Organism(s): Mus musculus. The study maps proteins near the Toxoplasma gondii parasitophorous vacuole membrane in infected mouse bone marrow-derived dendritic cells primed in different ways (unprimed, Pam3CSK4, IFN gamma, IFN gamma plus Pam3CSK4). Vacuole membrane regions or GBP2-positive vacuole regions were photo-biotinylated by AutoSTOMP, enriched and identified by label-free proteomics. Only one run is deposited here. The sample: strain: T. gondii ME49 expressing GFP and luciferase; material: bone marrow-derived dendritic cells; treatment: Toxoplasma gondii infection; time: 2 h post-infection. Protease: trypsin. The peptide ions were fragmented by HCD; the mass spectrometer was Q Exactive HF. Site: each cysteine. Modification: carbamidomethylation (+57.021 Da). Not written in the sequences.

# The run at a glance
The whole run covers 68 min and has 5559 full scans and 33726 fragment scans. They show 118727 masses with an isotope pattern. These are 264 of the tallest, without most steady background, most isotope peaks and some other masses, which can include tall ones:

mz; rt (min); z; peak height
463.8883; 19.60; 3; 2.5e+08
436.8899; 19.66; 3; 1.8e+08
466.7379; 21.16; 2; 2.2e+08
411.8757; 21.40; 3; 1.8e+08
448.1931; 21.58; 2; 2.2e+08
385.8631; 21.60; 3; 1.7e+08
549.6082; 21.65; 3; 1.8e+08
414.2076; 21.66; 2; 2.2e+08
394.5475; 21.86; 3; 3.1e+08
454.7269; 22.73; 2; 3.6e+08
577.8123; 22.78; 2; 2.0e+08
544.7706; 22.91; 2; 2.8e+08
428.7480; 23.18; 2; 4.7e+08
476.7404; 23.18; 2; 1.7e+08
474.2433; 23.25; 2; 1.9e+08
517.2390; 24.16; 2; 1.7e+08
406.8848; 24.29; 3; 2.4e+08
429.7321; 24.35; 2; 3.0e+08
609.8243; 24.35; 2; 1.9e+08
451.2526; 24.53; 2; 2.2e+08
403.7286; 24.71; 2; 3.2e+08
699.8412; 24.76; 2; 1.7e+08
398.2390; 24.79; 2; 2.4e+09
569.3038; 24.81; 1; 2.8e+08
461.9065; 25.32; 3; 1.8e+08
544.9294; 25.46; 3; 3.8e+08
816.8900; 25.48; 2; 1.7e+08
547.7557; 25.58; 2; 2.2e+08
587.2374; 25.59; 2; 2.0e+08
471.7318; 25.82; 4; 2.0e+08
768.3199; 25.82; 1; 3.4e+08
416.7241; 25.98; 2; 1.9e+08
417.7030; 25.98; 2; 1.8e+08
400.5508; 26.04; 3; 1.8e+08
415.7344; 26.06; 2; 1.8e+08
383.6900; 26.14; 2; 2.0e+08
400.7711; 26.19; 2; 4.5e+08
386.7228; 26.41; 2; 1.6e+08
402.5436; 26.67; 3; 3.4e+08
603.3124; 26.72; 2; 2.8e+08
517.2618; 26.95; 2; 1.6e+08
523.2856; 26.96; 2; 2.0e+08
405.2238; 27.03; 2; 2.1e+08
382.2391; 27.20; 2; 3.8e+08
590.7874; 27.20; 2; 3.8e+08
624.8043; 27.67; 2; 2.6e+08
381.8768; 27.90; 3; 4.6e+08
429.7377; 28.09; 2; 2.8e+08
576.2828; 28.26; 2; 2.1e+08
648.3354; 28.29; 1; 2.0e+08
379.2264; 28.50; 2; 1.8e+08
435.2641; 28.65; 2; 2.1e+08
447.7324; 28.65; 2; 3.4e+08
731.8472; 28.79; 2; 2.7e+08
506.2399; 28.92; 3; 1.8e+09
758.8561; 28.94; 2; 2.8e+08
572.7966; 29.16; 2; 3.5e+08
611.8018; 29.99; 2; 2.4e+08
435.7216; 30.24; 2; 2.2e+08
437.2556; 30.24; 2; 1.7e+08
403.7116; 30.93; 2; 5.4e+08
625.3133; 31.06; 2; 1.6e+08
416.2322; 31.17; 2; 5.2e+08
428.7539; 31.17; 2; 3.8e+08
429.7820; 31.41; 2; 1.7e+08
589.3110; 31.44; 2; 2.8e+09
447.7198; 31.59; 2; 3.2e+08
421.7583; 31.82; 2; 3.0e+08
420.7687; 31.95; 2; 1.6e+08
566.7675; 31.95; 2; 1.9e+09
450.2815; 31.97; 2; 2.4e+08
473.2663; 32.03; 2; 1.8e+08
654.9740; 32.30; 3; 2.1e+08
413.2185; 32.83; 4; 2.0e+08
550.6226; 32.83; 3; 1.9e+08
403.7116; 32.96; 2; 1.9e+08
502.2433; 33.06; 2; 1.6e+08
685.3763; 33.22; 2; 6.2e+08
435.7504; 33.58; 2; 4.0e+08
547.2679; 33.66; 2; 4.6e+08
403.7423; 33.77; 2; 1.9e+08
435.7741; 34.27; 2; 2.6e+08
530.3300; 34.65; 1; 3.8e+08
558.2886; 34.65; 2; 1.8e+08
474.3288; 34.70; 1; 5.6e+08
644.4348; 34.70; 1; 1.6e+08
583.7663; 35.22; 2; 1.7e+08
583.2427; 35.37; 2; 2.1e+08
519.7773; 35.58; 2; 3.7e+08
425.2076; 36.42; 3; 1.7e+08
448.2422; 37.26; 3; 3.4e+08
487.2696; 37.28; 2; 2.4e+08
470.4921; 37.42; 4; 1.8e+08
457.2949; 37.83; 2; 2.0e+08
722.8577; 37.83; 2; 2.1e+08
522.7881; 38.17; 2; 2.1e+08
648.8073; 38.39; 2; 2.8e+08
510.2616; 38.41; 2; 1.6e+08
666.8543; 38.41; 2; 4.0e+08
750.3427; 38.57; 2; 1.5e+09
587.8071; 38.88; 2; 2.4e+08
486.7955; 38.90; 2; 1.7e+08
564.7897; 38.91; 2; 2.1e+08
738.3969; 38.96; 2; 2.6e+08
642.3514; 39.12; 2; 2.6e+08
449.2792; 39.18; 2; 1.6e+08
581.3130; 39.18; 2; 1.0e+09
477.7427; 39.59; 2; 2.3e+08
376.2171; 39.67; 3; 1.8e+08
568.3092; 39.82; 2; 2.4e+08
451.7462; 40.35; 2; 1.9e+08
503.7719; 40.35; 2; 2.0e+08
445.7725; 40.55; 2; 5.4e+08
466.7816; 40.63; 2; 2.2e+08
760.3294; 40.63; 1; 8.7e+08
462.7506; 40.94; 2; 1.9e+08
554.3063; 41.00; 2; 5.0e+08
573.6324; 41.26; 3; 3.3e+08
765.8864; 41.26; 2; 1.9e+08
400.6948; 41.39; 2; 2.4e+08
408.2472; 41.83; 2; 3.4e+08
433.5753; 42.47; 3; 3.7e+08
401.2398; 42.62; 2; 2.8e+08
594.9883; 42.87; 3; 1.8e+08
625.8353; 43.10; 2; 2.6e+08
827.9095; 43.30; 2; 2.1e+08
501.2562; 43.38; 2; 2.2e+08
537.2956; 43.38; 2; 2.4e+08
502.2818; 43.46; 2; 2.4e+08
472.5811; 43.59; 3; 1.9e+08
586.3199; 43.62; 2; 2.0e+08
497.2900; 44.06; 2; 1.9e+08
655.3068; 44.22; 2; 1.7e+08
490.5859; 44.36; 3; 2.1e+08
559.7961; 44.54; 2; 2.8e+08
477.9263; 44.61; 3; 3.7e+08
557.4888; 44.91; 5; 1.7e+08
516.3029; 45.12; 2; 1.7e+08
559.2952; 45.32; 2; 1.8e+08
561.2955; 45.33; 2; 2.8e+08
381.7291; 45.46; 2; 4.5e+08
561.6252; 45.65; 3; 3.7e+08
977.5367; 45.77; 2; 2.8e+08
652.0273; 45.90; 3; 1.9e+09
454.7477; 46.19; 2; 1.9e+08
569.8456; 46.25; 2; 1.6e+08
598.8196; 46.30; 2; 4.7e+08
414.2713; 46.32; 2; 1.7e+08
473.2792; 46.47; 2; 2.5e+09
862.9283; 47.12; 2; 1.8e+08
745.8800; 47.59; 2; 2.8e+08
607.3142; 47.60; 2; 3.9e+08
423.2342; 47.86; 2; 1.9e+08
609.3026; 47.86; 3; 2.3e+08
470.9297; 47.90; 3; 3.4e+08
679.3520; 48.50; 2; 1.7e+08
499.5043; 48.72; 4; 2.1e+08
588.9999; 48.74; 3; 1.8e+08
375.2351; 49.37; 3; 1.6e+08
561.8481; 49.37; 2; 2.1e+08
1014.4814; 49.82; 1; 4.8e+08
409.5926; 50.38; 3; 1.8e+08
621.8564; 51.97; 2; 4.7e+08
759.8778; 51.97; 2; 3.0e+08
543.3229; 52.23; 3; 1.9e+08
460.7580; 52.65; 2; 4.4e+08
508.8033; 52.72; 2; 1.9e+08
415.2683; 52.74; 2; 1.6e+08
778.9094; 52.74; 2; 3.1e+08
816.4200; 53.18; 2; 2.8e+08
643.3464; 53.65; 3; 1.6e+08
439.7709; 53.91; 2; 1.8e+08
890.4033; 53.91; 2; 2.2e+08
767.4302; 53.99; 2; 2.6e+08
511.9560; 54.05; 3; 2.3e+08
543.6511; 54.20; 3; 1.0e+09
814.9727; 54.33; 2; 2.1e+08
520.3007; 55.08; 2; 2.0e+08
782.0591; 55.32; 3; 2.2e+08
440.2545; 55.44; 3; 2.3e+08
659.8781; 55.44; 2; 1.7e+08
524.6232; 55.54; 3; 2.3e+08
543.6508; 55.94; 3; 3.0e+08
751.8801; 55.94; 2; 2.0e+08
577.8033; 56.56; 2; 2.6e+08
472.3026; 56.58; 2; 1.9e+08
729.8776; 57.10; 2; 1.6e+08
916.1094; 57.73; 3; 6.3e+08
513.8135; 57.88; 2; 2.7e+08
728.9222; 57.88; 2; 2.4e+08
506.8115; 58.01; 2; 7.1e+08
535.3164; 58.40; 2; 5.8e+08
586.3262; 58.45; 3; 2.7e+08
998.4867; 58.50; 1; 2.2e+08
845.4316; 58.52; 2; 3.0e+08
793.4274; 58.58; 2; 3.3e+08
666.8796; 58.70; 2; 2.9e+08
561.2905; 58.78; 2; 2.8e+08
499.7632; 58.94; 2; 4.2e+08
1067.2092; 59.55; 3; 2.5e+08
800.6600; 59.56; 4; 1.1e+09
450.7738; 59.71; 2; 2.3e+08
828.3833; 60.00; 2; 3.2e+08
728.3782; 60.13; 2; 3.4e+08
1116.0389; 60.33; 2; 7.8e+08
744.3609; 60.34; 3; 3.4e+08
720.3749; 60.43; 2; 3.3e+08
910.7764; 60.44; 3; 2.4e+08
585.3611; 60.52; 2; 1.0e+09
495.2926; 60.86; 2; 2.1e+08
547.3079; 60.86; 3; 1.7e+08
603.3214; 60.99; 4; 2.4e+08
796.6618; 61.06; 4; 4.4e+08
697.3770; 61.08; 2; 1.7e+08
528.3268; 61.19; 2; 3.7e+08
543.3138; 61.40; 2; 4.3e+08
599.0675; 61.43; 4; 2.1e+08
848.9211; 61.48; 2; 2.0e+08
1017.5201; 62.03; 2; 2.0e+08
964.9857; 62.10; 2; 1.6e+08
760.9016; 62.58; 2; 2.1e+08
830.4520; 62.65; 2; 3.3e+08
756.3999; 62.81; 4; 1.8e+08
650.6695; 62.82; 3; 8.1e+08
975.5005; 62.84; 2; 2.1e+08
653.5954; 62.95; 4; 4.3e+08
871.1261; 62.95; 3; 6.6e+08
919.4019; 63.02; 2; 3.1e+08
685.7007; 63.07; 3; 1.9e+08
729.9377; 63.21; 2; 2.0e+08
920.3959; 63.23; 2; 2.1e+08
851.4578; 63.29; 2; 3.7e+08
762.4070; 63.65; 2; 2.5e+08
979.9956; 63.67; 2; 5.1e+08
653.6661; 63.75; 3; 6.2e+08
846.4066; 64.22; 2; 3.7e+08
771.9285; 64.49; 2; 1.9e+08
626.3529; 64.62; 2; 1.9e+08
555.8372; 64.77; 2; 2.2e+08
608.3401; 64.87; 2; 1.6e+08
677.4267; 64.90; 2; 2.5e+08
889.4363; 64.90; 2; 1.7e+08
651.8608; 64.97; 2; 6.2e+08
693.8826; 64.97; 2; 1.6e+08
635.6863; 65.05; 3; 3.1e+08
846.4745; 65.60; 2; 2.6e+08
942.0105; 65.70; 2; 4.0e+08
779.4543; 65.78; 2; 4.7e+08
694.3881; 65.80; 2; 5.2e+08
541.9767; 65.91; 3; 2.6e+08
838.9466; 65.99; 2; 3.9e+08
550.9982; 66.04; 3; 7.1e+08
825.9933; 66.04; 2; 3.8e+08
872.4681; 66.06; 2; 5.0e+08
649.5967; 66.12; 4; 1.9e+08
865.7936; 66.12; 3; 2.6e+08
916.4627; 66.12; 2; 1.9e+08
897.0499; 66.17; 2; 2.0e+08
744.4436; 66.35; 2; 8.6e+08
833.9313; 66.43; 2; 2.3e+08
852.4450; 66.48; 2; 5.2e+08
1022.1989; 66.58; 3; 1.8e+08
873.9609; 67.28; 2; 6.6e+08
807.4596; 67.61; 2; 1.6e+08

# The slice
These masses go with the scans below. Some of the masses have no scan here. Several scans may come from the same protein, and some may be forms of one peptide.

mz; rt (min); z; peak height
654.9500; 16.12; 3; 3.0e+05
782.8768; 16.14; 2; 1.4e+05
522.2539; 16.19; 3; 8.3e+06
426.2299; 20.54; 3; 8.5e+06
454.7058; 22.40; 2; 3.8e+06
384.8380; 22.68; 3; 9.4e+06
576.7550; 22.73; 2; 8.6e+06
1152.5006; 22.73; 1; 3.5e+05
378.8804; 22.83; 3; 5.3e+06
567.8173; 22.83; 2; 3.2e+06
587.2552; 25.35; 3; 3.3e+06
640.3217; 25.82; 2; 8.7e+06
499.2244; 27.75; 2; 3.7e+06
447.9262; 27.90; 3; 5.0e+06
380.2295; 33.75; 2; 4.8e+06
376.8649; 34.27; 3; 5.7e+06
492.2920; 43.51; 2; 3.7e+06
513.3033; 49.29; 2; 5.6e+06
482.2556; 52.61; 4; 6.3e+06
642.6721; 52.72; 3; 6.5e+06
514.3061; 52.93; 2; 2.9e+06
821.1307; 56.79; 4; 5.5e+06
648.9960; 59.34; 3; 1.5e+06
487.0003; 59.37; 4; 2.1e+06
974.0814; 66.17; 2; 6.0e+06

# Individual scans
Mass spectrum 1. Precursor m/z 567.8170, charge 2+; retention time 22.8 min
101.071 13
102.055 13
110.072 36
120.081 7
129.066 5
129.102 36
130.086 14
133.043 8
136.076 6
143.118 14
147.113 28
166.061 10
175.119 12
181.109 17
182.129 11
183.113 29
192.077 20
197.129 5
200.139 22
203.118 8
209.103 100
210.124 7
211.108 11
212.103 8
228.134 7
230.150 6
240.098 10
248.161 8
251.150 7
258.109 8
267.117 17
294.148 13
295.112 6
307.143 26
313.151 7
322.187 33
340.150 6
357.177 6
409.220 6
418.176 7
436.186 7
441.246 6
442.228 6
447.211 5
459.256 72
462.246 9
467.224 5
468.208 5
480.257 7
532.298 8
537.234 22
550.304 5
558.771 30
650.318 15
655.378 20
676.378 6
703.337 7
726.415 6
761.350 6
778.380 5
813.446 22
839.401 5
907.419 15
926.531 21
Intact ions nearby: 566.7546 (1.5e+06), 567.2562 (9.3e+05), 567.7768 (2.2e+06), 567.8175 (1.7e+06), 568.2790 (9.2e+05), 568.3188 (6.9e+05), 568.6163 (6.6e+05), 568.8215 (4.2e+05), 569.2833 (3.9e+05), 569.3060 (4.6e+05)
Proposed peptide: AHLSAPVPNTK
Match probability: 99%
Other contenders: none
Source protein: Paladin (Pald1, P70261)
Explained peaks: 110.072 is imm H | 129.102 is y1-H2O+ | 130.086 is y1-NH3+ | 147.113 is y1+ | 181.109 is a2+ | 197.129 is internal PV | 209.103 is b2+ | 212.103 is internal PN | 230.150 is y2-H2O+ | 248.161 is y2+ | 251.150 is internal HL | 313.151 is internal PNT | 322.187 is b3+ | 409.220 is b4+ | 441.246 is y4-H2O+ | 442.228 is y4-NH3+ | 459.256 is y4+ | 462.246 is b5-H2O+ | 480.257 is b5+ | 532.298 is y10++ | 655.378 is y6+ | 676.378 is b7+ | 726.415 is y7+ | 813.446 is y8+ | 926.531 is y9+
Probably mixed in: QVEQLTECK (2+), giving 228.134 is b2+ | 307.143 is y2+ | 357.177 is b3+ | 436.186 is y3+ | 537.234 is y4+ | 650.318 is y5+ | 778.380 is y6+ | 907.419 is y7+

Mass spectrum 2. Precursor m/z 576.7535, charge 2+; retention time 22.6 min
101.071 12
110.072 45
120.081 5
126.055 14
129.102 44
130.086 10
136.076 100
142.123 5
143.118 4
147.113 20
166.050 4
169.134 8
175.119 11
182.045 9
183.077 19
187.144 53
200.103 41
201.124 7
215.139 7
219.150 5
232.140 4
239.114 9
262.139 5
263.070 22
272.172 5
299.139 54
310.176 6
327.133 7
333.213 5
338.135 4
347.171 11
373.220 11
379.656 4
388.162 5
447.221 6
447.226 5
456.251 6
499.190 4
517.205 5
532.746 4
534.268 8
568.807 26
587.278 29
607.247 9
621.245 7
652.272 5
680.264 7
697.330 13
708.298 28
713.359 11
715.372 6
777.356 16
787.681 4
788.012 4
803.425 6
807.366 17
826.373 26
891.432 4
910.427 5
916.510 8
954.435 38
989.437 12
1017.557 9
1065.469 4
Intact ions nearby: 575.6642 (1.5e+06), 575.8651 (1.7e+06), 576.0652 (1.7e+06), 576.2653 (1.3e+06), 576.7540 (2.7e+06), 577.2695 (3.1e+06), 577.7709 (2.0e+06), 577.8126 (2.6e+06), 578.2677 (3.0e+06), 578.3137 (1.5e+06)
Proposed peptide: YYEYSHYK
Match probability: 99%
Other contenders: none
Source protein: Protein unc-93 homolog B1 (Unc93b1, Q8VCW4)
Explained peaks: 110.072 is imm H | 129.102 is y1-H2O+ | 130.086 is y1-NH3+ | 136.076 is imm Y | 147.113 is y1+ | 299.139 is a2+ | 310.176 is y2+ | 327.133 is b2+ | 388.162 is internal YSH | 517.205 is internal EYSH | 534.268 is y4+ | 697.330 is y5+ | 826.373 is y6+ | 989.437 is y7+

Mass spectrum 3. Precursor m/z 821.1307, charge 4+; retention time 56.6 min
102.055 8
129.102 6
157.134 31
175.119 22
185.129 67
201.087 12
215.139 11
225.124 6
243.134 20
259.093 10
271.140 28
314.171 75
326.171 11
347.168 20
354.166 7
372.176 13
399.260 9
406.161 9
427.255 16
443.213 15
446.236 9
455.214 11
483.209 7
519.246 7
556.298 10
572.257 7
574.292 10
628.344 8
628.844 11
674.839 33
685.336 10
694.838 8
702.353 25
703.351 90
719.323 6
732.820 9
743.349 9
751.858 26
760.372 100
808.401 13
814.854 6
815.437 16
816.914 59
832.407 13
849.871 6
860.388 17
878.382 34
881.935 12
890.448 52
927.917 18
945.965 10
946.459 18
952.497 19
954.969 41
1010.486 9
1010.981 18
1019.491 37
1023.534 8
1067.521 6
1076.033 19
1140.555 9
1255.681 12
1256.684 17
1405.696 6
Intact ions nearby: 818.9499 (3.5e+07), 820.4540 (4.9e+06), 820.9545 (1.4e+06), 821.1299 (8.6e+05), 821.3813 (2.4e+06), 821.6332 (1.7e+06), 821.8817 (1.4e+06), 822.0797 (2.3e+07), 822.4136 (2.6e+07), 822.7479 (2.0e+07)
Proposed peptide: HGVPDGPEAPLDELVGAYPNYNEEEEERR
Match probability: 60%
Other contenders: anything else (confidence 40%)
Source protein: Protein unc-93 homolog B1 (Unc93b1, Q8VCW4), if the peptide is right
Explained peaks: 102.055 is imm E | 175.119 is y1+ | 732.820 is y11++ | 849.871 is y13++ | 860.388 is b9+ | 878.382 is y14++ | 927.917 is y15++

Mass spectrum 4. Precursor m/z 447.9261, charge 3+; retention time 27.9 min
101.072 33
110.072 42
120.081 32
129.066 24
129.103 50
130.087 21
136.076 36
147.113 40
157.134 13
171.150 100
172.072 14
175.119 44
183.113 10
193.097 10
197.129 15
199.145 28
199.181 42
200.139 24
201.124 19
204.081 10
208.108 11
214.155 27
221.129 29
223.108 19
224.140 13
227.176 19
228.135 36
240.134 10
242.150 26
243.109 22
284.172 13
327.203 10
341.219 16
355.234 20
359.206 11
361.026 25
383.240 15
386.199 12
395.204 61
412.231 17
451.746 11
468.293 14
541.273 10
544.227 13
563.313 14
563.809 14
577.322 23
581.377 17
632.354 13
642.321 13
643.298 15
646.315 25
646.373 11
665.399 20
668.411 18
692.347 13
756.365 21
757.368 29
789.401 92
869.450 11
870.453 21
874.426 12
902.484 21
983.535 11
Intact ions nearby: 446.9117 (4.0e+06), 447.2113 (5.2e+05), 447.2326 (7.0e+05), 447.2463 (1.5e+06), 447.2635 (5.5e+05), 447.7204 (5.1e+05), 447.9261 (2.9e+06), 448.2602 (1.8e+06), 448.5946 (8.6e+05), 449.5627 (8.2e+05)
Proposed peptide: VVQLLPDGHHVK
Match probability: 99%
Other contenders: none
Source protein: Paladin (Pald1, P70261)
Explained peaks: 101.072 is imm Q | 110.072 is imm H | 129.103 is y1-H2O+ | 130.087 is y1-NH3+ | 147.113 is y1+ | 171.150 is a2+ | 199.145 is b2+ | 327.203 is b3+ | 341.219 is internal VQL | 355.234 is internal QLL | 383.240 is y3+ | 386.199 is y7-H2O++ | 395.204 is y7++ | 451.746 is y8++ | 544.227 is internal PDGHH | 563.313 is y10-H2O++ | 563.809 is y10-NH3++ | 577.322 is y5+ | 643.298 is internal PDGHHV | 692.347 is y6+ | 789.401 is y7+ | 902.484 is y8+
Probably mixed in: AGNILLNTEGHAK (3+), giving 129.066 is b2+ | 243.109 is b3+ | 412.231 is y4+ | 541.273 is y5+ | 642.321 is y6+ | 756.365 is y7+ | 869.450 is y8+

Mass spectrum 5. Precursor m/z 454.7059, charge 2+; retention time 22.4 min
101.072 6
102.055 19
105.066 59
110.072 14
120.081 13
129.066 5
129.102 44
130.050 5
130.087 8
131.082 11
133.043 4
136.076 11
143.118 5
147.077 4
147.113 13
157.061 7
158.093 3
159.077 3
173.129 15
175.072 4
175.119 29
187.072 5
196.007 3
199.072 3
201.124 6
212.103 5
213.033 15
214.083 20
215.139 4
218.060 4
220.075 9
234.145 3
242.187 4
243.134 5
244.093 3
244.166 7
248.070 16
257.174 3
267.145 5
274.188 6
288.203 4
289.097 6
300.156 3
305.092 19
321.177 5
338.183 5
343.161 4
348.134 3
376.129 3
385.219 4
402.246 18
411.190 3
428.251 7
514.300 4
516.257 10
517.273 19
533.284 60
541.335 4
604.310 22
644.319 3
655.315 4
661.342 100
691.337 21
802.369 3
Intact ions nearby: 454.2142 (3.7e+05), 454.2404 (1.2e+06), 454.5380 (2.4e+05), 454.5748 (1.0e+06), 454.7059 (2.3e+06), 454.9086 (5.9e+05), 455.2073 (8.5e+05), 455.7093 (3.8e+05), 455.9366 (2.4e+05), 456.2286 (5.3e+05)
Proposed peptide: SCGAPNFR
Match probability: 99%
Other contenders: none
Source protein: Paladin (Pald1, P70261)
Explained peaks: 120.081 is imm F | 133.043 is imm C(cam) | 158.093 is y1-NH3+ | 175.119 is y1+ | 220.075 is a2+ | 248.070 is b2+ | 267.145 is y4++ | 289.097 is internal CGA | 305.092 is b3+ | 348.134 is a4+ | 376.129 is b4+ | 411.190 is y7++ | 516.257 is y4-NH3+ | 533.284 is y4+ | 644.319 is y6-NH3+ | 661.342 is y6+
Probably mixed in: LKGELESSDQVR (3+), giving 242.187 is b2+ | 274.188 is y2+ | 402.246 is y3+ | 428.251 is b4+ | 517.273 is y4+ | 541.335 is b5+ | 691.337 is y6+

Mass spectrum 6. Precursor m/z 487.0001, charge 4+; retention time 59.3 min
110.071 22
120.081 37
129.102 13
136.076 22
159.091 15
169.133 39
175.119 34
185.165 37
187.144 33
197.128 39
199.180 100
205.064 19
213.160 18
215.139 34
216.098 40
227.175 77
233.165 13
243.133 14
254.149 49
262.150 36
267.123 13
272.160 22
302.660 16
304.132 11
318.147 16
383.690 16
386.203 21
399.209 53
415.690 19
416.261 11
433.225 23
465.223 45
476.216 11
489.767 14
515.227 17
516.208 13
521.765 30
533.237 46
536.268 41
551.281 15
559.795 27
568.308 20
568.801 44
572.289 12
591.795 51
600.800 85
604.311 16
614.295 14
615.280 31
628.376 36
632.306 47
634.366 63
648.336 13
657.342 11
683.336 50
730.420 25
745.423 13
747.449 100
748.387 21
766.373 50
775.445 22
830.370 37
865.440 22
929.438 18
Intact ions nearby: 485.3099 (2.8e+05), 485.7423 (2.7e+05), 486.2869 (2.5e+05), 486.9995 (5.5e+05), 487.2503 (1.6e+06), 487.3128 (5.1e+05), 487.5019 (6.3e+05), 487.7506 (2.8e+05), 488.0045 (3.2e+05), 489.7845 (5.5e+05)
Proposed peptide: TNLGM[Oxidation]VLGTLVM[Oxidation]FHHSR
Match probability: 99%
Other contenders: none
Source protein: Paladin (Pald1, P70261)
Explained peaks: 110.071 is imm H | 120.081 is imm F | 175.119 is y1+ | 185.165 is internal VL-CO | 187.144 is internal TL-CO | 197.128 is internal TL-H2O | 205.064 is internal GM[Oxidation] | 213.160 is internal VL | 215.139 is internal TL | 216.098 is b2+ | 254.149 is internal LGT-H2O | 262.150 is y2+ | 272.160 is internal LGT | 304.132 is internal GM[Oxidation]V | 318.147 is internal LGM[Oxidation] | 383.690 is y6-CH4SO++ | 386.203 is b4+ | 399.209 is y3+ | 415.690 is y6++ | 433.225 is y15++++ | 465.223 is y7++ | 489.767 is y8-CH4SO++ | 515.227 is b5-H2O+ | 516.208 is b5-NH3+ | 521.765 is y8++ | 533.237 is b5+ | 536.268 is y4+ | 568.308 is b6-CH4SO+ | 568.801 is y10-CH4SO++ | 572.289 is y9++ | 591.795 is y10-H2O++ | 600.800 is y10++ | 604.311 is a6+ | 614.295 is b6-H2O+ | 615.280 is b6-NH3+ | 632.306 is b6+ | 648.336 is y11-H2O++ | 657.342 is y11++ | 683.336 is y5+ | 766.373 is y6-CH4SO+ | 830.370 is y6+ | 865.440 is y15++ | 929.438 is y7+

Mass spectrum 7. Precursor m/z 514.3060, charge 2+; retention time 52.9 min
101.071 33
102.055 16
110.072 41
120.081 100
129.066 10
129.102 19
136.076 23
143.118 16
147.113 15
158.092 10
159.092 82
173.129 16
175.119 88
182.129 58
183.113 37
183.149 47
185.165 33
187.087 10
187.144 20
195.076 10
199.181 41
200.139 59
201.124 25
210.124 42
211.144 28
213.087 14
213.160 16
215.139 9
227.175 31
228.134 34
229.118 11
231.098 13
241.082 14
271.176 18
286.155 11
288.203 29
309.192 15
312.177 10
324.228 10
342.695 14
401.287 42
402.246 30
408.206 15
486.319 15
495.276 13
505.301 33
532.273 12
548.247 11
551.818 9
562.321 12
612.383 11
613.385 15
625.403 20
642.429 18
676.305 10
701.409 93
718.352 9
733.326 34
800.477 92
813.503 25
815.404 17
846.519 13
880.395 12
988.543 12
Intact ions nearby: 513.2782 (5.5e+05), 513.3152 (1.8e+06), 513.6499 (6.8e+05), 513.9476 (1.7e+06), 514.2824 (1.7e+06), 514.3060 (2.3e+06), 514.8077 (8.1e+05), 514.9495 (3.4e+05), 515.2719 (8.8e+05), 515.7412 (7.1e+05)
Proposed peptide: QVVWINLR
Match probability: 99%
Other contenders: none
Source protein: a variant or close relative of Paladin (Pald1, P70261)
Explained peaks: 101.071 is a1+ | 158.092 is y1-NH3+ | 159.092 is imm W | 175.119 is y1+ | 200.139 is a2+ | 210.124 is b2-H2O+ | 228.134 is b2+ | 271.176 is y2-NH3+ | 286.155 is internal VW | 288.203 is y2+ | 309.192 is b3-H2O+ | 342.695 is y5-NH3++ | 402.246 is y3+ | 495.276 is b4-H2O+ | 505.301 is precursor-H2O++ | 701.409 is y5+ | 800.477 is y6+

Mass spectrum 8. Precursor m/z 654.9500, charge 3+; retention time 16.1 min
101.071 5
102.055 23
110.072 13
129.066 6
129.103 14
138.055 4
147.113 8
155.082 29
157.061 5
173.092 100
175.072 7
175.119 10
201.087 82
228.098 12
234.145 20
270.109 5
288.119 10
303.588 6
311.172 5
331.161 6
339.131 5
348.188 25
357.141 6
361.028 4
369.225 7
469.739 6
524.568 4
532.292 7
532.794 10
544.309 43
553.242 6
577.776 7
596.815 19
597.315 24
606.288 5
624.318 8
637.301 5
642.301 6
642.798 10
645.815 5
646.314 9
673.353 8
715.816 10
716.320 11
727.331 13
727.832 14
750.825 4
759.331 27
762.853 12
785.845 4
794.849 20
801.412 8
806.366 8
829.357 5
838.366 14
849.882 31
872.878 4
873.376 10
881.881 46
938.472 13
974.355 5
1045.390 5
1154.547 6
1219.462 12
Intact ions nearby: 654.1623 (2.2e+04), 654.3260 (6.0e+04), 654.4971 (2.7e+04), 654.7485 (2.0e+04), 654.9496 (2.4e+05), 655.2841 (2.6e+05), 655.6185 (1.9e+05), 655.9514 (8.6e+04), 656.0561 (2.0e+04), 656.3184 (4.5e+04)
Proposed peptide: AESSASM[Oxidation]ESEHQEPVNSK
Match probability: 99%
Other contenders: none
Source protein: Vacuolar protein sorting 13D (Vps13d, B1ART2)
Explained peaks: 101.071 is imm Q | 102.055 is imm E | 110.072 is imm H | 129.103 is y1-H2O+ | 147.113 is y1+ | 157.061 is internal SS-H2O | 173.092 is a2+ | 175.072 is internal SS | 201.087 is b2+ | 234.145 is y2+ | 270.109 is b3-H2O+ | 288.119 is b3+ | 311.172 is internal PVN | 331.161 is y3-NH3+ | 348.188 is y3+ | 357.141 is b4-H2O+ | 469.739 is y8++ | 544.309 is y5+ | 577.776 is y10++ | 642.301 is y11++ | 673.353 is y6+ | 715.816 is y12++ | 716.320 is y12++ 13C | 727.331 is y13-CH4SO++ | 727.832 is y13-CH4SO++ 13C | 750.825 is y13-NH3++ | 759.331 is y13++ | 762.853 is y14-CH4SO++ | 785.845 is y14-H2O++ | 794.849 is y14++ | 801.412 is y7+ | 806.366 is y15-CH4SO++ | 829.357 is y15-H2O++ | 838.366 is y15++ | 849.882 is y16-CH4SO++ | 872.878 is y16-H2O++ | 873.376 is y16-NH3++ | 881.881 is y16++ | 938.472 is y8+ | 1154.547 is y10+

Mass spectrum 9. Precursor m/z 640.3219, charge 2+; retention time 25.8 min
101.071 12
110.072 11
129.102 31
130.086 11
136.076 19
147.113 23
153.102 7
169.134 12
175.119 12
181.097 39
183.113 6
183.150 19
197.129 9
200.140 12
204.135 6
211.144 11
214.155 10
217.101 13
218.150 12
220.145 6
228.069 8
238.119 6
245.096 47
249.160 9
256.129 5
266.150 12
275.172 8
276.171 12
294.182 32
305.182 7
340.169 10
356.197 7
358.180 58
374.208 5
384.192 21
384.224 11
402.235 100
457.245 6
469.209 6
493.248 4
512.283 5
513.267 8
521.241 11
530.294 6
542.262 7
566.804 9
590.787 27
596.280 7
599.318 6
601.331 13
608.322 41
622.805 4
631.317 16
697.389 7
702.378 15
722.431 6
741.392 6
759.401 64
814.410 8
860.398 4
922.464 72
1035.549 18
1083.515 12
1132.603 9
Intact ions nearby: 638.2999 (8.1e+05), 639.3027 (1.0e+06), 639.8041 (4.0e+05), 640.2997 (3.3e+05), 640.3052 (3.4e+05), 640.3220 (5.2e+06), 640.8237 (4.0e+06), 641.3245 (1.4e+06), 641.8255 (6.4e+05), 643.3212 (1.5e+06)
Proposed peptide: M[Oxidation]PIYGTAQPSAK
Match probability: 99%
Other contenders: none
Source protein: Paladin (Pald1, P70261)
Explained peaks: 101.071 is imm Q | 129.102 is y1-H2O+ | 130.086 is y1-NH3+ | 136.076 is imm Y | 147.113 is y1+ | 181.097 is b2-CH4SO+ | 183.150 is internal PI-CO | 200.140 is y2-H2O+ | 211.144 is internal PI | 217.101 is a2+ | 218.150 is y2+ | 238.119 is internal PSA-H2O | 245.096 is b2+ | 256.129 is internal PSA | 294.182 is b3-CH4SO+ | 305.182 is y3+ | 340.169 is b3-H2O+ | 358.180 is b3+ | 374.208 is internal PIY | 384.224 is y4-H2O+ | 402.235 is y4+ | 457.245 is b4-CH4SO+ | 493.248 is a4+ | 512.283 is y5-H2O+ | 513.267 is y5-NH3+ | 521.241 is b4+ | 530.294 is y5+ | 566.804 is y11++ | 601.331 is y6+ | 608.322 is precursor-CH4SO++ | 631.317 is precursor-H2O++ | 702.378 is y7+ | 741.392 is y8-H2O+ | 759.401 is y8+ | 814.410 is b8-CH4SO+ | 860.398 is b8-H2O+ | 922.464 is y9+ | 1035.549 is y10+ | 1132.603 is y11+

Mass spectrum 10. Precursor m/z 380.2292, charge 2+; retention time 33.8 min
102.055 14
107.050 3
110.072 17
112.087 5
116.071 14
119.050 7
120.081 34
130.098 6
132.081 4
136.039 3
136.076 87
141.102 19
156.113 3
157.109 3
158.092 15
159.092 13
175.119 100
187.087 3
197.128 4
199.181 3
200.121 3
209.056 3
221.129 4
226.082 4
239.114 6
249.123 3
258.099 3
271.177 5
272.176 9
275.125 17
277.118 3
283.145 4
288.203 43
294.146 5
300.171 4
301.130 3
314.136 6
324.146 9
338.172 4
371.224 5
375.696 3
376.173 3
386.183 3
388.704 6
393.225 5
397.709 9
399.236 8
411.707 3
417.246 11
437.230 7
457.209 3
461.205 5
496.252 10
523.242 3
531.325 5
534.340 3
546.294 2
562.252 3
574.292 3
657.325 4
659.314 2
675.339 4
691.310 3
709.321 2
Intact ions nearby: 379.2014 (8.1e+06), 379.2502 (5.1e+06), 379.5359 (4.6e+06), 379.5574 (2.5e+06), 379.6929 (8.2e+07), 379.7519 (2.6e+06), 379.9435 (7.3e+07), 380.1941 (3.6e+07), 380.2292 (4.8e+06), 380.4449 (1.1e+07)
Proposed peptide: no reliable match

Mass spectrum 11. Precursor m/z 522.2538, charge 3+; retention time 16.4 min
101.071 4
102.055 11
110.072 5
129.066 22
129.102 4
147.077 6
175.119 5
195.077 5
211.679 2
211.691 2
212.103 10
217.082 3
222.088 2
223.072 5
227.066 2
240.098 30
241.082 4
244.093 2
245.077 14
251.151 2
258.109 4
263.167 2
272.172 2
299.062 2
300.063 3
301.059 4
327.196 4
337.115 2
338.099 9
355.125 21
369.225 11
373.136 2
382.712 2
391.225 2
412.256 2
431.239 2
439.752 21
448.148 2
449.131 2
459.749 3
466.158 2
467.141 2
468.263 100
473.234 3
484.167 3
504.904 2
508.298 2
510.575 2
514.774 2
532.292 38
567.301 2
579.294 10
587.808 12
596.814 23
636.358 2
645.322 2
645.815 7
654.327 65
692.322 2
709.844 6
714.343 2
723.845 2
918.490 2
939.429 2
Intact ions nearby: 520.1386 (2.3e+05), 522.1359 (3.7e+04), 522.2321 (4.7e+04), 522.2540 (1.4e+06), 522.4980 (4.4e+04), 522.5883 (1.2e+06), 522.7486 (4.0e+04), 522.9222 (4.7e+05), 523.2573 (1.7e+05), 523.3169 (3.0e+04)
Proposed peptide: EQDEQGPQQRPPR
Match probability: 99%
Other contenders: none
Source protein: Protein unc-93 homolog B1 (Unc93b1, Q8VCW4)
Explained peaks: 101.071 is imm Q | 102.055 is a1+ | 175.119 is y1+ | 217.082 is internal DE-CO | 227.066 is internal DE-H2O | 240.098 is b2-H2O+ | 241.082 is b2-NH3+ | 244.093 is internal QD | 245.077 is internal DE | 258.109 is b2+ | 263.167 is y4++ | 272.172 is y2+ | 327.196 is y5++ | 355.125 is b3-H2O+ | 369.225 is y3+ | 373.136 is b3+ | 382.712 is y6-NH3++ | 391.225 is y6++ | 431.239 is y7-NH3++ | 439.752 is y7++ | 459.749 is y8-NH3++ | 468.263 is y8++ | 484.167 is b4-H2O+ | 508.298 is y4-NH3+ | 532.292 is y9++ | 587.808 is y10-H2O++ | 596.814 is y10++ | 636.358 is y5-NH3+ | 645.322 is y11-H2O++ | 645.815 is y11-NH3++ | 654.327 is y11++ | 709.844 is y12-NH3++ | 918.490 is y8-NH3+

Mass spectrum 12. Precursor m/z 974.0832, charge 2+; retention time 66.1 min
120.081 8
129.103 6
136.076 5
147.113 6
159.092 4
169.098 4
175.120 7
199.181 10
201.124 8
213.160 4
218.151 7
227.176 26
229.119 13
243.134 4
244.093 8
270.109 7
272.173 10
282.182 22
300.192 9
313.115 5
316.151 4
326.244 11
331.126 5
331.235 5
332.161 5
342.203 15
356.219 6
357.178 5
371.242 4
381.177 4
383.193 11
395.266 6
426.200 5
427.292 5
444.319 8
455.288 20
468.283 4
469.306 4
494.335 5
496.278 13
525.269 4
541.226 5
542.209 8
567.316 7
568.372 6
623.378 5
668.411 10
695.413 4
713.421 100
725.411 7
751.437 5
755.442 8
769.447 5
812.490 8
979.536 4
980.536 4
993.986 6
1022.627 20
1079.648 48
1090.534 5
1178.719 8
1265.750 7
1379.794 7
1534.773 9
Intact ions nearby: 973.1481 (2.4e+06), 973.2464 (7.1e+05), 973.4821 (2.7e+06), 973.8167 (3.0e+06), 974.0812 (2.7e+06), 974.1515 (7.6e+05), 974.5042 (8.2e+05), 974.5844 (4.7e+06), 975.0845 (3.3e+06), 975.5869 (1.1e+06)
Proposed peptide: LLVELNSVGPLVPGDLIAK
Match probability: 99%
Other contenders: none
Source protein: Paladin (Pald1, P70261)
Explained peaks: 129.103 is y1-H2O+ | 147.113 is y1+ | 199.181 is a2+ | 201.124 is y2-NH3+ | 213.160 is internal LV | 218.151 is y2+ | 227.176 is b2+ | 229.119 is internal VE | 243.134 is internal EL | 270.109 is internal PGD | 326.244 is b3+ | 331.235 is y3+ | 342.203 is internal LVE | 357.178 is internal ELN | 383.193 is internal PGDL | 427.292 is y4-NH3+ | 444.319 is y4+ | 455.288 is b4+ | 496.278 is internal PGDLI | 567.316 is internal PGDLIA | 568.372 is b5+ | 695.413 is y7-H2O+ | 713.421 is y7+ | 751.437 is b7-H2O+ | 769.447 is b7+ | 812.490 is y8+ | 1022.627 is y10+ | 1079.648 is y11+ | 1178.719 is y12+ | 1265.750 is y13+ | 1379.794 is y14+

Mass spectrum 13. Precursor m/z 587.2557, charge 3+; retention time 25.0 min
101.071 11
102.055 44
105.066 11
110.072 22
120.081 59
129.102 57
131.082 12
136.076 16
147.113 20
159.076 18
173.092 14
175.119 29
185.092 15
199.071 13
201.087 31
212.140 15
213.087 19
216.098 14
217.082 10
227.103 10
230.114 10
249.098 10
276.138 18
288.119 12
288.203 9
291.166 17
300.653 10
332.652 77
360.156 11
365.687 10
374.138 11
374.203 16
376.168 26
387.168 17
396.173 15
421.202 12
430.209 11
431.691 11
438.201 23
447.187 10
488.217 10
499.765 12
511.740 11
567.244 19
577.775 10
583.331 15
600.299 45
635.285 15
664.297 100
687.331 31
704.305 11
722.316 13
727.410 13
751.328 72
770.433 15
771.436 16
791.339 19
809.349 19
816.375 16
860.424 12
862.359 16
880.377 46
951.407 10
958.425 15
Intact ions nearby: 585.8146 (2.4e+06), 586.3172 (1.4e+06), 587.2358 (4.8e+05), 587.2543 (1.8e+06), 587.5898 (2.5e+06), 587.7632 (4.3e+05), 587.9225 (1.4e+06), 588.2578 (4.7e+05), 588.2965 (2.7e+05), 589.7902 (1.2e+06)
Proposed peptide: M[Oxidation]KPDFSSAESPEM[Oxidation]SGK
Match probability: 99%
Other contenders: none
Source protein: Dehydrogenase/reductase SDR family member 1 (Dhrs1, Q99L04)
Explained peaks: 102.055 is imm E | 120.081 is imm F | 129.102 is y1-H2O+ | 131.082 is internal SA-CO | 147.113 is y1+ | 159.076 is internal SA | 173.092 is internal AE-CO | 185.092 is internal SP | 199.071 is internal ES-H2O | 201.087 is internal AE | 212.140 is b2-CH4SO+ | 213.087 is internal PD | 217.082 is internal ES | 227.103 is internal PE | 276.138 is b2+ | 288.119 is internal SAE | 291.166 is y3+ | 300.653 is y6-CH4SO++ | 332.652 is y6++ | 360.156 is internal PDF | 374.138 is internal PEM[Oxidation] | 374.203 is y4-CH4SO+ | 376.168 is y7++ | 396.173 is b7-H2O++ | 431.691 is b8-H2O++ | 438.201 is y4+ | 447.187 is internal PDFS | 488.217 is b4+ | 567.244 is y5+ | 600.299 is y6-CH4SO+ | 635.285 is b5+ | 664.297 is y6+ | 687.331 is y7-CH4SO+ | 704.305 is b6-H2O+ | 722.316 is b6+ | 751.328 is y7+ | 791.339 is b7-H2O+ | 809.349 is b7+ | 816.375 is y8-CH4SO+ | 880.377 is precursor++ | 951.407 is y9+

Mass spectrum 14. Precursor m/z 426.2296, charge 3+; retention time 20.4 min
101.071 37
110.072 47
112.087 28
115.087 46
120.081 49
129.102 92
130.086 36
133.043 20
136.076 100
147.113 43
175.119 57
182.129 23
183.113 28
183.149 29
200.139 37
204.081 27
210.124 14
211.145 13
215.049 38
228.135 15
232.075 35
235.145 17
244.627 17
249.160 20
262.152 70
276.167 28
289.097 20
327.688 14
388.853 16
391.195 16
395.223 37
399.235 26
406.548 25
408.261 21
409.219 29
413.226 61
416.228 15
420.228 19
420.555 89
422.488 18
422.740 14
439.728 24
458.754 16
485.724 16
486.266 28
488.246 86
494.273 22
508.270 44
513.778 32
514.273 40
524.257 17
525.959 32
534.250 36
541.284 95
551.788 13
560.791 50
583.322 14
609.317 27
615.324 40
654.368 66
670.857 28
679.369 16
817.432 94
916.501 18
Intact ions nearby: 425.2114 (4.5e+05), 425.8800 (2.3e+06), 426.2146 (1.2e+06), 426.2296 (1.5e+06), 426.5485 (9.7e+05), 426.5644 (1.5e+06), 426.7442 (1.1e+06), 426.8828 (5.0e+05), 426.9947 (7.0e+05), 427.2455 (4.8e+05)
Proposed peptide: RLESFRPESR
Match probability: 99%
Other contenders: none
Source protein: Paladin (Pald1, P70261)
Explained peaks: 112.087 is imm R-NH3 | 120.081 is imm F | 175.119 is y1+ | 244.627 is y4++ | 262.152 is y2+ | 391.195 is y3+ | 395.223 is b6++ | 399.235 is b3+ | 420.228 is precursor-H2O+++ | 420.555 is precursor-NH3+++ | 439.728 is y7++ | 486.266 is b4+ | 488.246 is y4+ | 508.270 is b8++ | 551.788 is b9++ | 560.791 is y9++ | 615.324 is b5-H2O+
Probably mixed in: ACQVYIQHTR (3+), giving 232.075 is b2+ | 276.167 is y2+ | 413.226 is y3+ | 541.284 is y4+ | 654.368 is y5+ | 817.432 is y6+ | 916.501 is y7+

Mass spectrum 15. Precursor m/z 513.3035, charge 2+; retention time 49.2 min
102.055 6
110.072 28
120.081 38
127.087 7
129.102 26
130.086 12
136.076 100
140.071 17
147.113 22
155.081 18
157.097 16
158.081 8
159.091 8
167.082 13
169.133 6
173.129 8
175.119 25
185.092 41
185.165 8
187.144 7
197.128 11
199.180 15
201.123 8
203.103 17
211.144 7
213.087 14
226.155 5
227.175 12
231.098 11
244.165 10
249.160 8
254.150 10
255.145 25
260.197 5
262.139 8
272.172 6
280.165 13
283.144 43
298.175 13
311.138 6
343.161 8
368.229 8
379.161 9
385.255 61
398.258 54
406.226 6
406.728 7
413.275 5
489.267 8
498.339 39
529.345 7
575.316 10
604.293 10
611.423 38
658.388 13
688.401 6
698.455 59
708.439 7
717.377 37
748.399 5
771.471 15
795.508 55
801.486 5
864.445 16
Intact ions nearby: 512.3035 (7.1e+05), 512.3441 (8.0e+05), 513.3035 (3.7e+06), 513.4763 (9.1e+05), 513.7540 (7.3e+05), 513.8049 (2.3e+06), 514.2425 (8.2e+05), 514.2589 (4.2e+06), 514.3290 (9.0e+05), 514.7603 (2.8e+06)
Proposed peptide: ETPSLLPLR
Match probability: 98%
Other contenders: none
Source protein: Paladin (Pald1, P70261)
Explained peaks: 102.055 is a1+ | 175.119 is y1+ | 203.103 is a2+ | 213.087 is b2-H2O+ | 231.098 is b2+ | 280.165 is internal PSL-H2O | 298.175 is internal PSL | 368.229 is y3-NH3+ | 385.255 is y3+ | 398.258 is y7++ | 498.339 is y4+ | 611.423 is y5+ | 698.455 is y6+ | 795.508 is y7+
Probably mixed in: YFLDNLDK (2+), giving 147.113 is y1+ | 262.139 is y2+ | 311.138 is b2+ | 489.267 is y4+ | 604.293 is y5+ | 717.377 is y6+ | 864.445 is y7+

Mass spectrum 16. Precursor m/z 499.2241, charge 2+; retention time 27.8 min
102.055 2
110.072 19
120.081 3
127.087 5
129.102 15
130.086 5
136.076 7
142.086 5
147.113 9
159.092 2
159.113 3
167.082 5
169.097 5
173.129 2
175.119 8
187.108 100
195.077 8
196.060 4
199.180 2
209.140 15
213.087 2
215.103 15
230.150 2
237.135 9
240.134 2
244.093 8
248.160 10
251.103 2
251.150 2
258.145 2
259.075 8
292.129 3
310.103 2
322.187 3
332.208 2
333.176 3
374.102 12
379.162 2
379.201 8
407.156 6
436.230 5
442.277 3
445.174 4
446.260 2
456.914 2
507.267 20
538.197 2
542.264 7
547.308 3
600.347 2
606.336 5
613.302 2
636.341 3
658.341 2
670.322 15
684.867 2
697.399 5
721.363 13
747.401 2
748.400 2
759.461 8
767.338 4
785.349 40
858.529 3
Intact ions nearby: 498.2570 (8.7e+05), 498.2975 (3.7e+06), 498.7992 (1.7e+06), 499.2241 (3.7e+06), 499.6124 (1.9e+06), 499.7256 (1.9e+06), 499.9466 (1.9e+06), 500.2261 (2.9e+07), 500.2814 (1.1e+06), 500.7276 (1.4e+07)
Proposed peptide: EM[Oxidation]DVANFR
Match probability: 99%
Other contenders: none
Source protein: Paladin (Pald1, P70261)
Explained peaks: 102.055 is a1+ | 120.081 is imm F | 175.119 is y1+ | 213.087 is b2-CH4SO+ | 259.075 is b2-H2O+ | 322.187 is y2+ | 374.102 is b3-H2O+ | 436.230 is y3+ | 507.267 is y4+ | 606.336 is y5+ | 721.363 is y6+
Probably mixed in: HVLVTLGEK (2+), giving 147.113 is y1+ | 237.135 is b2+ | 333.176 is y3+ | 446.260 is y4+ | 547.308 is y5+ | 759.461 is y7+ | 858.529 is y8+

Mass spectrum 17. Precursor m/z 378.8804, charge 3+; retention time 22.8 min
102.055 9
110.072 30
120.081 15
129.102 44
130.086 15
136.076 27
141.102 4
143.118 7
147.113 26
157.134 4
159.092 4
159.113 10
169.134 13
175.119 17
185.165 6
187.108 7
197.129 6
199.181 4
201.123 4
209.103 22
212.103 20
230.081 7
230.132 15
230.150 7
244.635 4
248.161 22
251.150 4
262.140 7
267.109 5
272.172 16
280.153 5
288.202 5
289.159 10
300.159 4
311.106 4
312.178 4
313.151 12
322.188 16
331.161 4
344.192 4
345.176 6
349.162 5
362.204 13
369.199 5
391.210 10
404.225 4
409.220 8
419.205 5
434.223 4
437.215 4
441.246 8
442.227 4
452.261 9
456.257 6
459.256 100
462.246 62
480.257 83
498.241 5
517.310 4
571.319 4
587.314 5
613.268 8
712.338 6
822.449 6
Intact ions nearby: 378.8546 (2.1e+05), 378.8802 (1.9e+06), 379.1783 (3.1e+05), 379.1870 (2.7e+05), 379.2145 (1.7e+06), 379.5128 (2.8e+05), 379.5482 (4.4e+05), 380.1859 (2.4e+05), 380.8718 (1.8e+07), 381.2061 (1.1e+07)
Same neutral mass as scan 1, in a different charge state and at about the same time. Shared peaks include scan 1's b2+, b3+, b4+, b5+, y1+, y2+ and y4+.
Proposed peptide: AHLSAPVPNTK
Match probability: 99%
Other contenders: none
Source protein: Paladin (Pald1, P70261)
Explained peaks: 110.072 is imm H | 129.102 is y1-H2O+ | 130.086 is y1-NH3+ | 147.113 is y1+ | 169.134 is internal PV-CO | 197.129 is internal PV | 201.123 is internal LS | 209.103 is b2+ | 212.103 is internal PN | 230.132 is y4++ | 230.150 is y2-H2O+ | 248.161 is y2+ | 251.150 is internal HL | 280.153 is b6-H2O++ | 289.159 is b6++ | 313.151 is internal PNT | 322.188 is b3+ | 344.192 is y3-H2O+ | 345.176 is y3-NH3+ | 362.204 is y3+ | 391.210 is b4-H2O+ | 409.220 is b4+ | 441.246 is y4-H2O+ | 442.227 is y4-NH3+ | 452.261 is a5+ | 459.256 is y4+ | 462.246 is b5-H2O+ | 480.257 is b5+

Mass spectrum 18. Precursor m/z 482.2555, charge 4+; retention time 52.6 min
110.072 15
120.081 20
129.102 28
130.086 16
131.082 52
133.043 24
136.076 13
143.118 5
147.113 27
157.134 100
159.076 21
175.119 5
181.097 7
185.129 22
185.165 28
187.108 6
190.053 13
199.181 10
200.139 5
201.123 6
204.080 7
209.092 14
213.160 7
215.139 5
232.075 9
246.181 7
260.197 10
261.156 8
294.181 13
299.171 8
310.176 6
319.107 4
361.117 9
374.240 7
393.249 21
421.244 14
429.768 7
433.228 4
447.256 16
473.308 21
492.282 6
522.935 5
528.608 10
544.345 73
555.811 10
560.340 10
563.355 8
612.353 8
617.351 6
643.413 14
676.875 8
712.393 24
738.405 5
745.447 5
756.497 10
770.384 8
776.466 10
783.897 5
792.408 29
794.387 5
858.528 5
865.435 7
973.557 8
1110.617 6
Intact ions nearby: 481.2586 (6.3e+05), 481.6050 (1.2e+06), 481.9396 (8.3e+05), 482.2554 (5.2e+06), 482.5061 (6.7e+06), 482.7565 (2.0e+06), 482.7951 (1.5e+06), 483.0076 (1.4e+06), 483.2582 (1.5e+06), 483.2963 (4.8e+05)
Proposed peptide: AISACAELHDLKEEVLK
Match probability: 99%
Other contenders: none
Source protein: Paladin (Pald1, P70261)
Explained peaks: 110.072 is imm H | 129.102 is y1-H2O+ | 130.086 is y1-NH3+ | 133.043 is imm C(cam) | 147.113 is y1+ | 157.134 is a2+ | 185.129 is b2+ | 260.197 is y2+ | 319.107 is internal SAC | 361.117 is internal CAE | 429.768 is y7++ | 528.608 is y13+++ | 555.811 is y9++ | 612.353 is y10++ | 617.351 is y5+ | 676.875 is y11++ | 712.393 is y12++ | 745.447 is y6+ | 783.897 is y13-NH3++ | 792.408 is y13++ | 858.528 is y7+ | 973.557 is y8+ | 1110.617 is y9+

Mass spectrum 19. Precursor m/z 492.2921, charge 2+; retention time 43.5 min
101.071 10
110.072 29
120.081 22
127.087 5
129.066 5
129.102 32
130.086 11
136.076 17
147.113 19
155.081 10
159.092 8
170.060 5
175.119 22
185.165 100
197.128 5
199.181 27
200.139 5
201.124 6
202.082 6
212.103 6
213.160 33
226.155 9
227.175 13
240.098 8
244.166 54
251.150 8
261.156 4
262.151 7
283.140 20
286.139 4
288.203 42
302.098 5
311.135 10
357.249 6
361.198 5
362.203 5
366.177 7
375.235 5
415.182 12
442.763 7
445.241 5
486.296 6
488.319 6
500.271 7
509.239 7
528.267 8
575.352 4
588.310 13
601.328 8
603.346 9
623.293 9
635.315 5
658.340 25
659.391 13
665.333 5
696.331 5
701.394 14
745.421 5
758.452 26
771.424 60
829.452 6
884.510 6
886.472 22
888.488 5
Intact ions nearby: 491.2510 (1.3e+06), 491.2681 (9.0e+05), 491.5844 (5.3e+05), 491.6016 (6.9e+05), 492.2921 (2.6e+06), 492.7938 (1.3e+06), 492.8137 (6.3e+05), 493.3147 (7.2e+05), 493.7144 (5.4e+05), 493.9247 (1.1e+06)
Proposed peptide: VILGDELPK
Match probability: 99%
Other contenders: none
Source protein: Proteasome subunit beta type-9 (Psmb9, P28076)
Explained peaks: 129.102 is y1-H2O+ | 130.086 is y1-NH3+ | 147.113 is y1+ | 185.165 is a2+ | 213.160 is b2+ | 226.155 is y2-H2O+ | 244.166 is y2+ | 286.139 is internal LGD | 302.098 is internal GDE | 357.249 is y3+ | 415.182 is internal LGDE | 442.763 is y8++ | 486.296 is y4+ | 658.340 is y6+ | 771.424 is y7+ | 884.510 is y8+

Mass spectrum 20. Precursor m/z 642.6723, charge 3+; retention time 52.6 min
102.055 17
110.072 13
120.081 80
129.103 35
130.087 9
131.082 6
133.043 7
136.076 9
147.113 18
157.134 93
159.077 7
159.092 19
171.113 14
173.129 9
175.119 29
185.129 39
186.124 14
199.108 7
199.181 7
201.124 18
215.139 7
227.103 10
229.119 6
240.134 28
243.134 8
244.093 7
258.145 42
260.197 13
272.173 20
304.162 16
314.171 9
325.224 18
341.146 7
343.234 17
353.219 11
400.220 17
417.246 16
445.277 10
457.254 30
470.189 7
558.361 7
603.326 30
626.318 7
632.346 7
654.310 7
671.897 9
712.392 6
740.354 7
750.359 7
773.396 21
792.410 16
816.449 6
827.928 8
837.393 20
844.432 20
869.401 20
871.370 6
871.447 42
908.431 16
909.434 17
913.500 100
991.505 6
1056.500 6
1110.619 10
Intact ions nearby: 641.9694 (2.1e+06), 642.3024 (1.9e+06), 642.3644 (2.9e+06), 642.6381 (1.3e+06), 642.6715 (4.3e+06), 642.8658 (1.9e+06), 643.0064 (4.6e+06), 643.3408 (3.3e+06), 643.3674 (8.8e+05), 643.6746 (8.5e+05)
The same neutral mass as scan 18, at another charge and at about the same time. Shared peaks include that scan's b2+, y1+, y2+, y9+, y12++ and y13++.
Proposed peptide: AISACAELHDLKEEVLK
Match probability: 90%
Other contenders: none
Source protein: Paladin (Pald1, P70261)
Explained peaks: 102.055 is imm E | 110.072 is imm H | 129.103 is y1-H2O+ | 130.087 is y1-NH3+ | 133.043 is imm C(cam) | 147.113 is y1+ | 157.134 is a2+ | 185.129 is b2+ | 260.197 is y2+ | 314.171 is internal AEL | 712.392 is y12++ | 792.410 is y13++ | 827.928 is y14++ | 871.447 is y15++ | 1110.619 is y9+
Probably mixed in: LGSLPEEIGQLK (2+), giving 171.113 is b2+ | 258.145 is b3+ | 445.277 is y4+ | 558.361 is y5+ | 816.449 is y7+ | 913.500 is y8+

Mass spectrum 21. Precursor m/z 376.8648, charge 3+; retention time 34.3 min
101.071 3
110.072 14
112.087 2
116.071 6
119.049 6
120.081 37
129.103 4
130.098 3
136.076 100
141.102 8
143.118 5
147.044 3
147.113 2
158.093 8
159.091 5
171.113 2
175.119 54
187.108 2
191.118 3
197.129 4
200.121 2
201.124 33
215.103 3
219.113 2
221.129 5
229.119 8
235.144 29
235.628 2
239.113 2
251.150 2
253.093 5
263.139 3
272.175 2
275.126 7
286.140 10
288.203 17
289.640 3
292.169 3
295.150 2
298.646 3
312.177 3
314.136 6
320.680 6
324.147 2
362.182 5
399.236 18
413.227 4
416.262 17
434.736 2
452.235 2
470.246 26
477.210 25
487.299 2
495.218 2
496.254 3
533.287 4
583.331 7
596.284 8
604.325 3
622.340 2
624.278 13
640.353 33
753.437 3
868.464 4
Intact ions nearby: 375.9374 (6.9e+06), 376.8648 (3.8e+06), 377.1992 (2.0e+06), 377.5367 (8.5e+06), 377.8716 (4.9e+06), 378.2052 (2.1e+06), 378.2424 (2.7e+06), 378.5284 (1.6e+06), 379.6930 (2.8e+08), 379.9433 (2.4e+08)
Proposed peptide: EIHDFAQLR
Match probability: 99%
Other contenders: none
Source protein: Paladin (Pald1, P70261)
Explained peaks: 101.071 is imm Q | 110.072 is imm H | 112.087 is imm R-NH3 | 120.081 is imm F | 158.093 is y1-NH3+ | 175.119 is y1+ | 200.121 is y3-NH3++ | 288.203 is y2+ | 362.182 is b3-H2O+ | 399.236 is y3-NH3+ | 416.262 is y3+ | 477.210 is b4-H2O+ | 487.299 is y4+ | 495.218 is b4+ | 624.278 is b5-H2O+
Probably mixed in: YVDLGLGTHR (3+), giving 263.139 is b2+ | 312.177 is y2+ | 413.227 is y3+ | 470.246 is y4+ | 583.331 is y5+ | 640.353 is y6+ | 753.437 is y7+ | 868.464 is y8+

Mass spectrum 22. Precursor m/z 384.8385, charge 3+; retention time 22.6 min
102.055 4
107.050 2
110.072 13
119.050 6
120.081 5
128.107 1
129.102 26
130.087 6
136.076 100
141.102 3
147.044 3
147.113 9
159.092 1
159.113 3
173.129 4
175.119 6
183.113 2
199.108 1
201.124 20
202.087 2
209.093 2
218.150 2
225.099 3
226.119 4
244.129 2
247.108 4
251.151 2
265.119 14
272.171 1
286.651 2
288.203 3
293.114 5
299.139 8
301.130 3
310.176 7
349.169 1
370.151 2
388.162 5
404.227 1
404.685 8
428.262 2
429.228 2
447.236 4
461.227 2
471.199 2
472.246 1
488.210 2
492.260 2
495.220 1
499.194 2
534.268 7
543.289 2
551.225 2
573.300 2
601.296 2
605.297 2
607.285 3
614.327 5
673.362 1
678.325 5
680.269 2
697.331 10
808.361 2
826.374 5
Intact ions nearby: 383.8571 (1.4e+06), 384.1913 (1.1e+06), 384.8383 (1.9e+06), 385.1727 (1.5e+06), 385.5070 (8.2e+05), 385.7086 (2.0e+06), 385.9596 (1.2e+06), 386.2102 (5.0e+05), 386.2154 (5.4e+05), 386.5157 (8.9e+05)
The same neutral mass as scan 2, at another charge and at about the same time. Shared peaks include scan 2's y1+, y2+, y4+, y5+ and y6+.
Proposed peptide: YYEYSHYK
Match probability: 99%
Other contenders: none
Source protein: Protein unc-93 homolog B1 (Unc93b1, Q8VCW4)
Explained peaks: 102.055 is imm E | 110.072 is imm H | 129.102 is y1-H2O+ | 130.087 is y1-NH3+ | 136.076 is imm Y | 147.113 is y1+ | 225.099 is internal SH | 265.119 is internal YE-CO | 293.114 is internal YE | 299.139 is a2+ | 301.130 is internal HY | 310.176 is y2+ | 349.169 is y5++ | 370.151 is internal YSH-H2O | 388.162 is internal YSH | 404.685 is y6-H2O++ | 429.228 is y3-H2O+ | 447.236 is y3+ | 495.220 is y7++ | 534.268 is y4+ | 551.225 is internal YSHY | 697.331 is y5+ | 808.361 is y6-H2O+ | 826.374 is y6+

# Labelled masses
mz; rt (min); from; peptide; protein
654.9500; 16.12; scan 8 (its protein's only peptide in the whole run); AESSASM[Oxidation]ESEHQEPVNSK; Vps13d (rests on one peptide)
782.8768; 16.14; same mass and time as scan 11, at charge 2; EQDEQGPQQRPPR; Unc93b1
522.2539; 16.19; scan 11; EQDEQGPQQRPPR; Unc93b1
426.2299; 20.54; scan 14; RLESFRPESR; Pald1
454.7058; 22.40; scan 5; SCGAPNFR; Pald1
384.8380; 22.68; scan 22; YYEYSHYK; Unc93b1
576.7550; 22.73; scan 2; YYEYSHYK; Unc93b1
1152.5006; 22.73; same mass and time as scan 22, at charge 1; YYEYSHYK; Unc93b1
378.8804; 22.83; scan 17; AHLSAPVPNTK; Pald1
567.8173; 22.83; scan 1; AHLSAPVPNTK; Pald1
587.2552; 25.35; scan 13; M[Oxidation]KPDFSSAESPEM[Oxidation]SGK; Dhrs1
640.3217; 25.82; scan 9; M[Oxidation]PIYGTAQPSAK; Pald1
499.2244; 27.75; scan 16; EM[Oxidation]DVANFR; Pald1
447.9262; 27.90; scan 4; VVQLLPDGHHVK; Pald1
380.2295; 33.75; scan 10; no label; -
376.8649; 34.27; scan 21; EIHDFAQLR; Pald1
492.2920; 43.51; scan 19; VILGDELPK; Psmb9
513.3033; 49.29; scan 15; ETPSLLPLR; Pald1
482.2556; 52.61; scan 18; AISACAELHDLKEEVLK; Pald1
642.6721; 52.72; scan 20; AISACAELHDLKEEVLK; Pald1
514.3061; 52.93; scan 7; QVVWINLR; a variant or close relative of Pald1
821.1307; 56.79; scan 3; HGVPDGPEAPLDELVGAYPNYNEEEEERR (uncertain); Unc93b1, if the peptide is right
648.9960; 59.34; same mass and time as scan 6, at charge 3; TNLGM[Oxidation]VLGTLVM[Oxidation]FHHSR; Pald1
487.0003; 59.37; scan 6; TNLGM[Oxidation]VLGTLVM[Oxidation]FHHSR; Pald1
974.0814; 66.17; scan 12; LLVELNSVGPLVPGDLIAK; Pald1

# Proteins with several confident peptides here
- Scans 1, 4, 5, 6, 7, 9, 12, 14, 15, 16, 17, 18, 20 and 21: 12 peptides of Paladin (Pald1, P70261) or of its close relatives.
- Scans 2, 11 and 22: 2 peptides of Protein unc-93 homolog B1 (Unc93b1, Q8VCW4). These scans cover residues 190-210 of its 598 residues. Scan 3 may belong here too.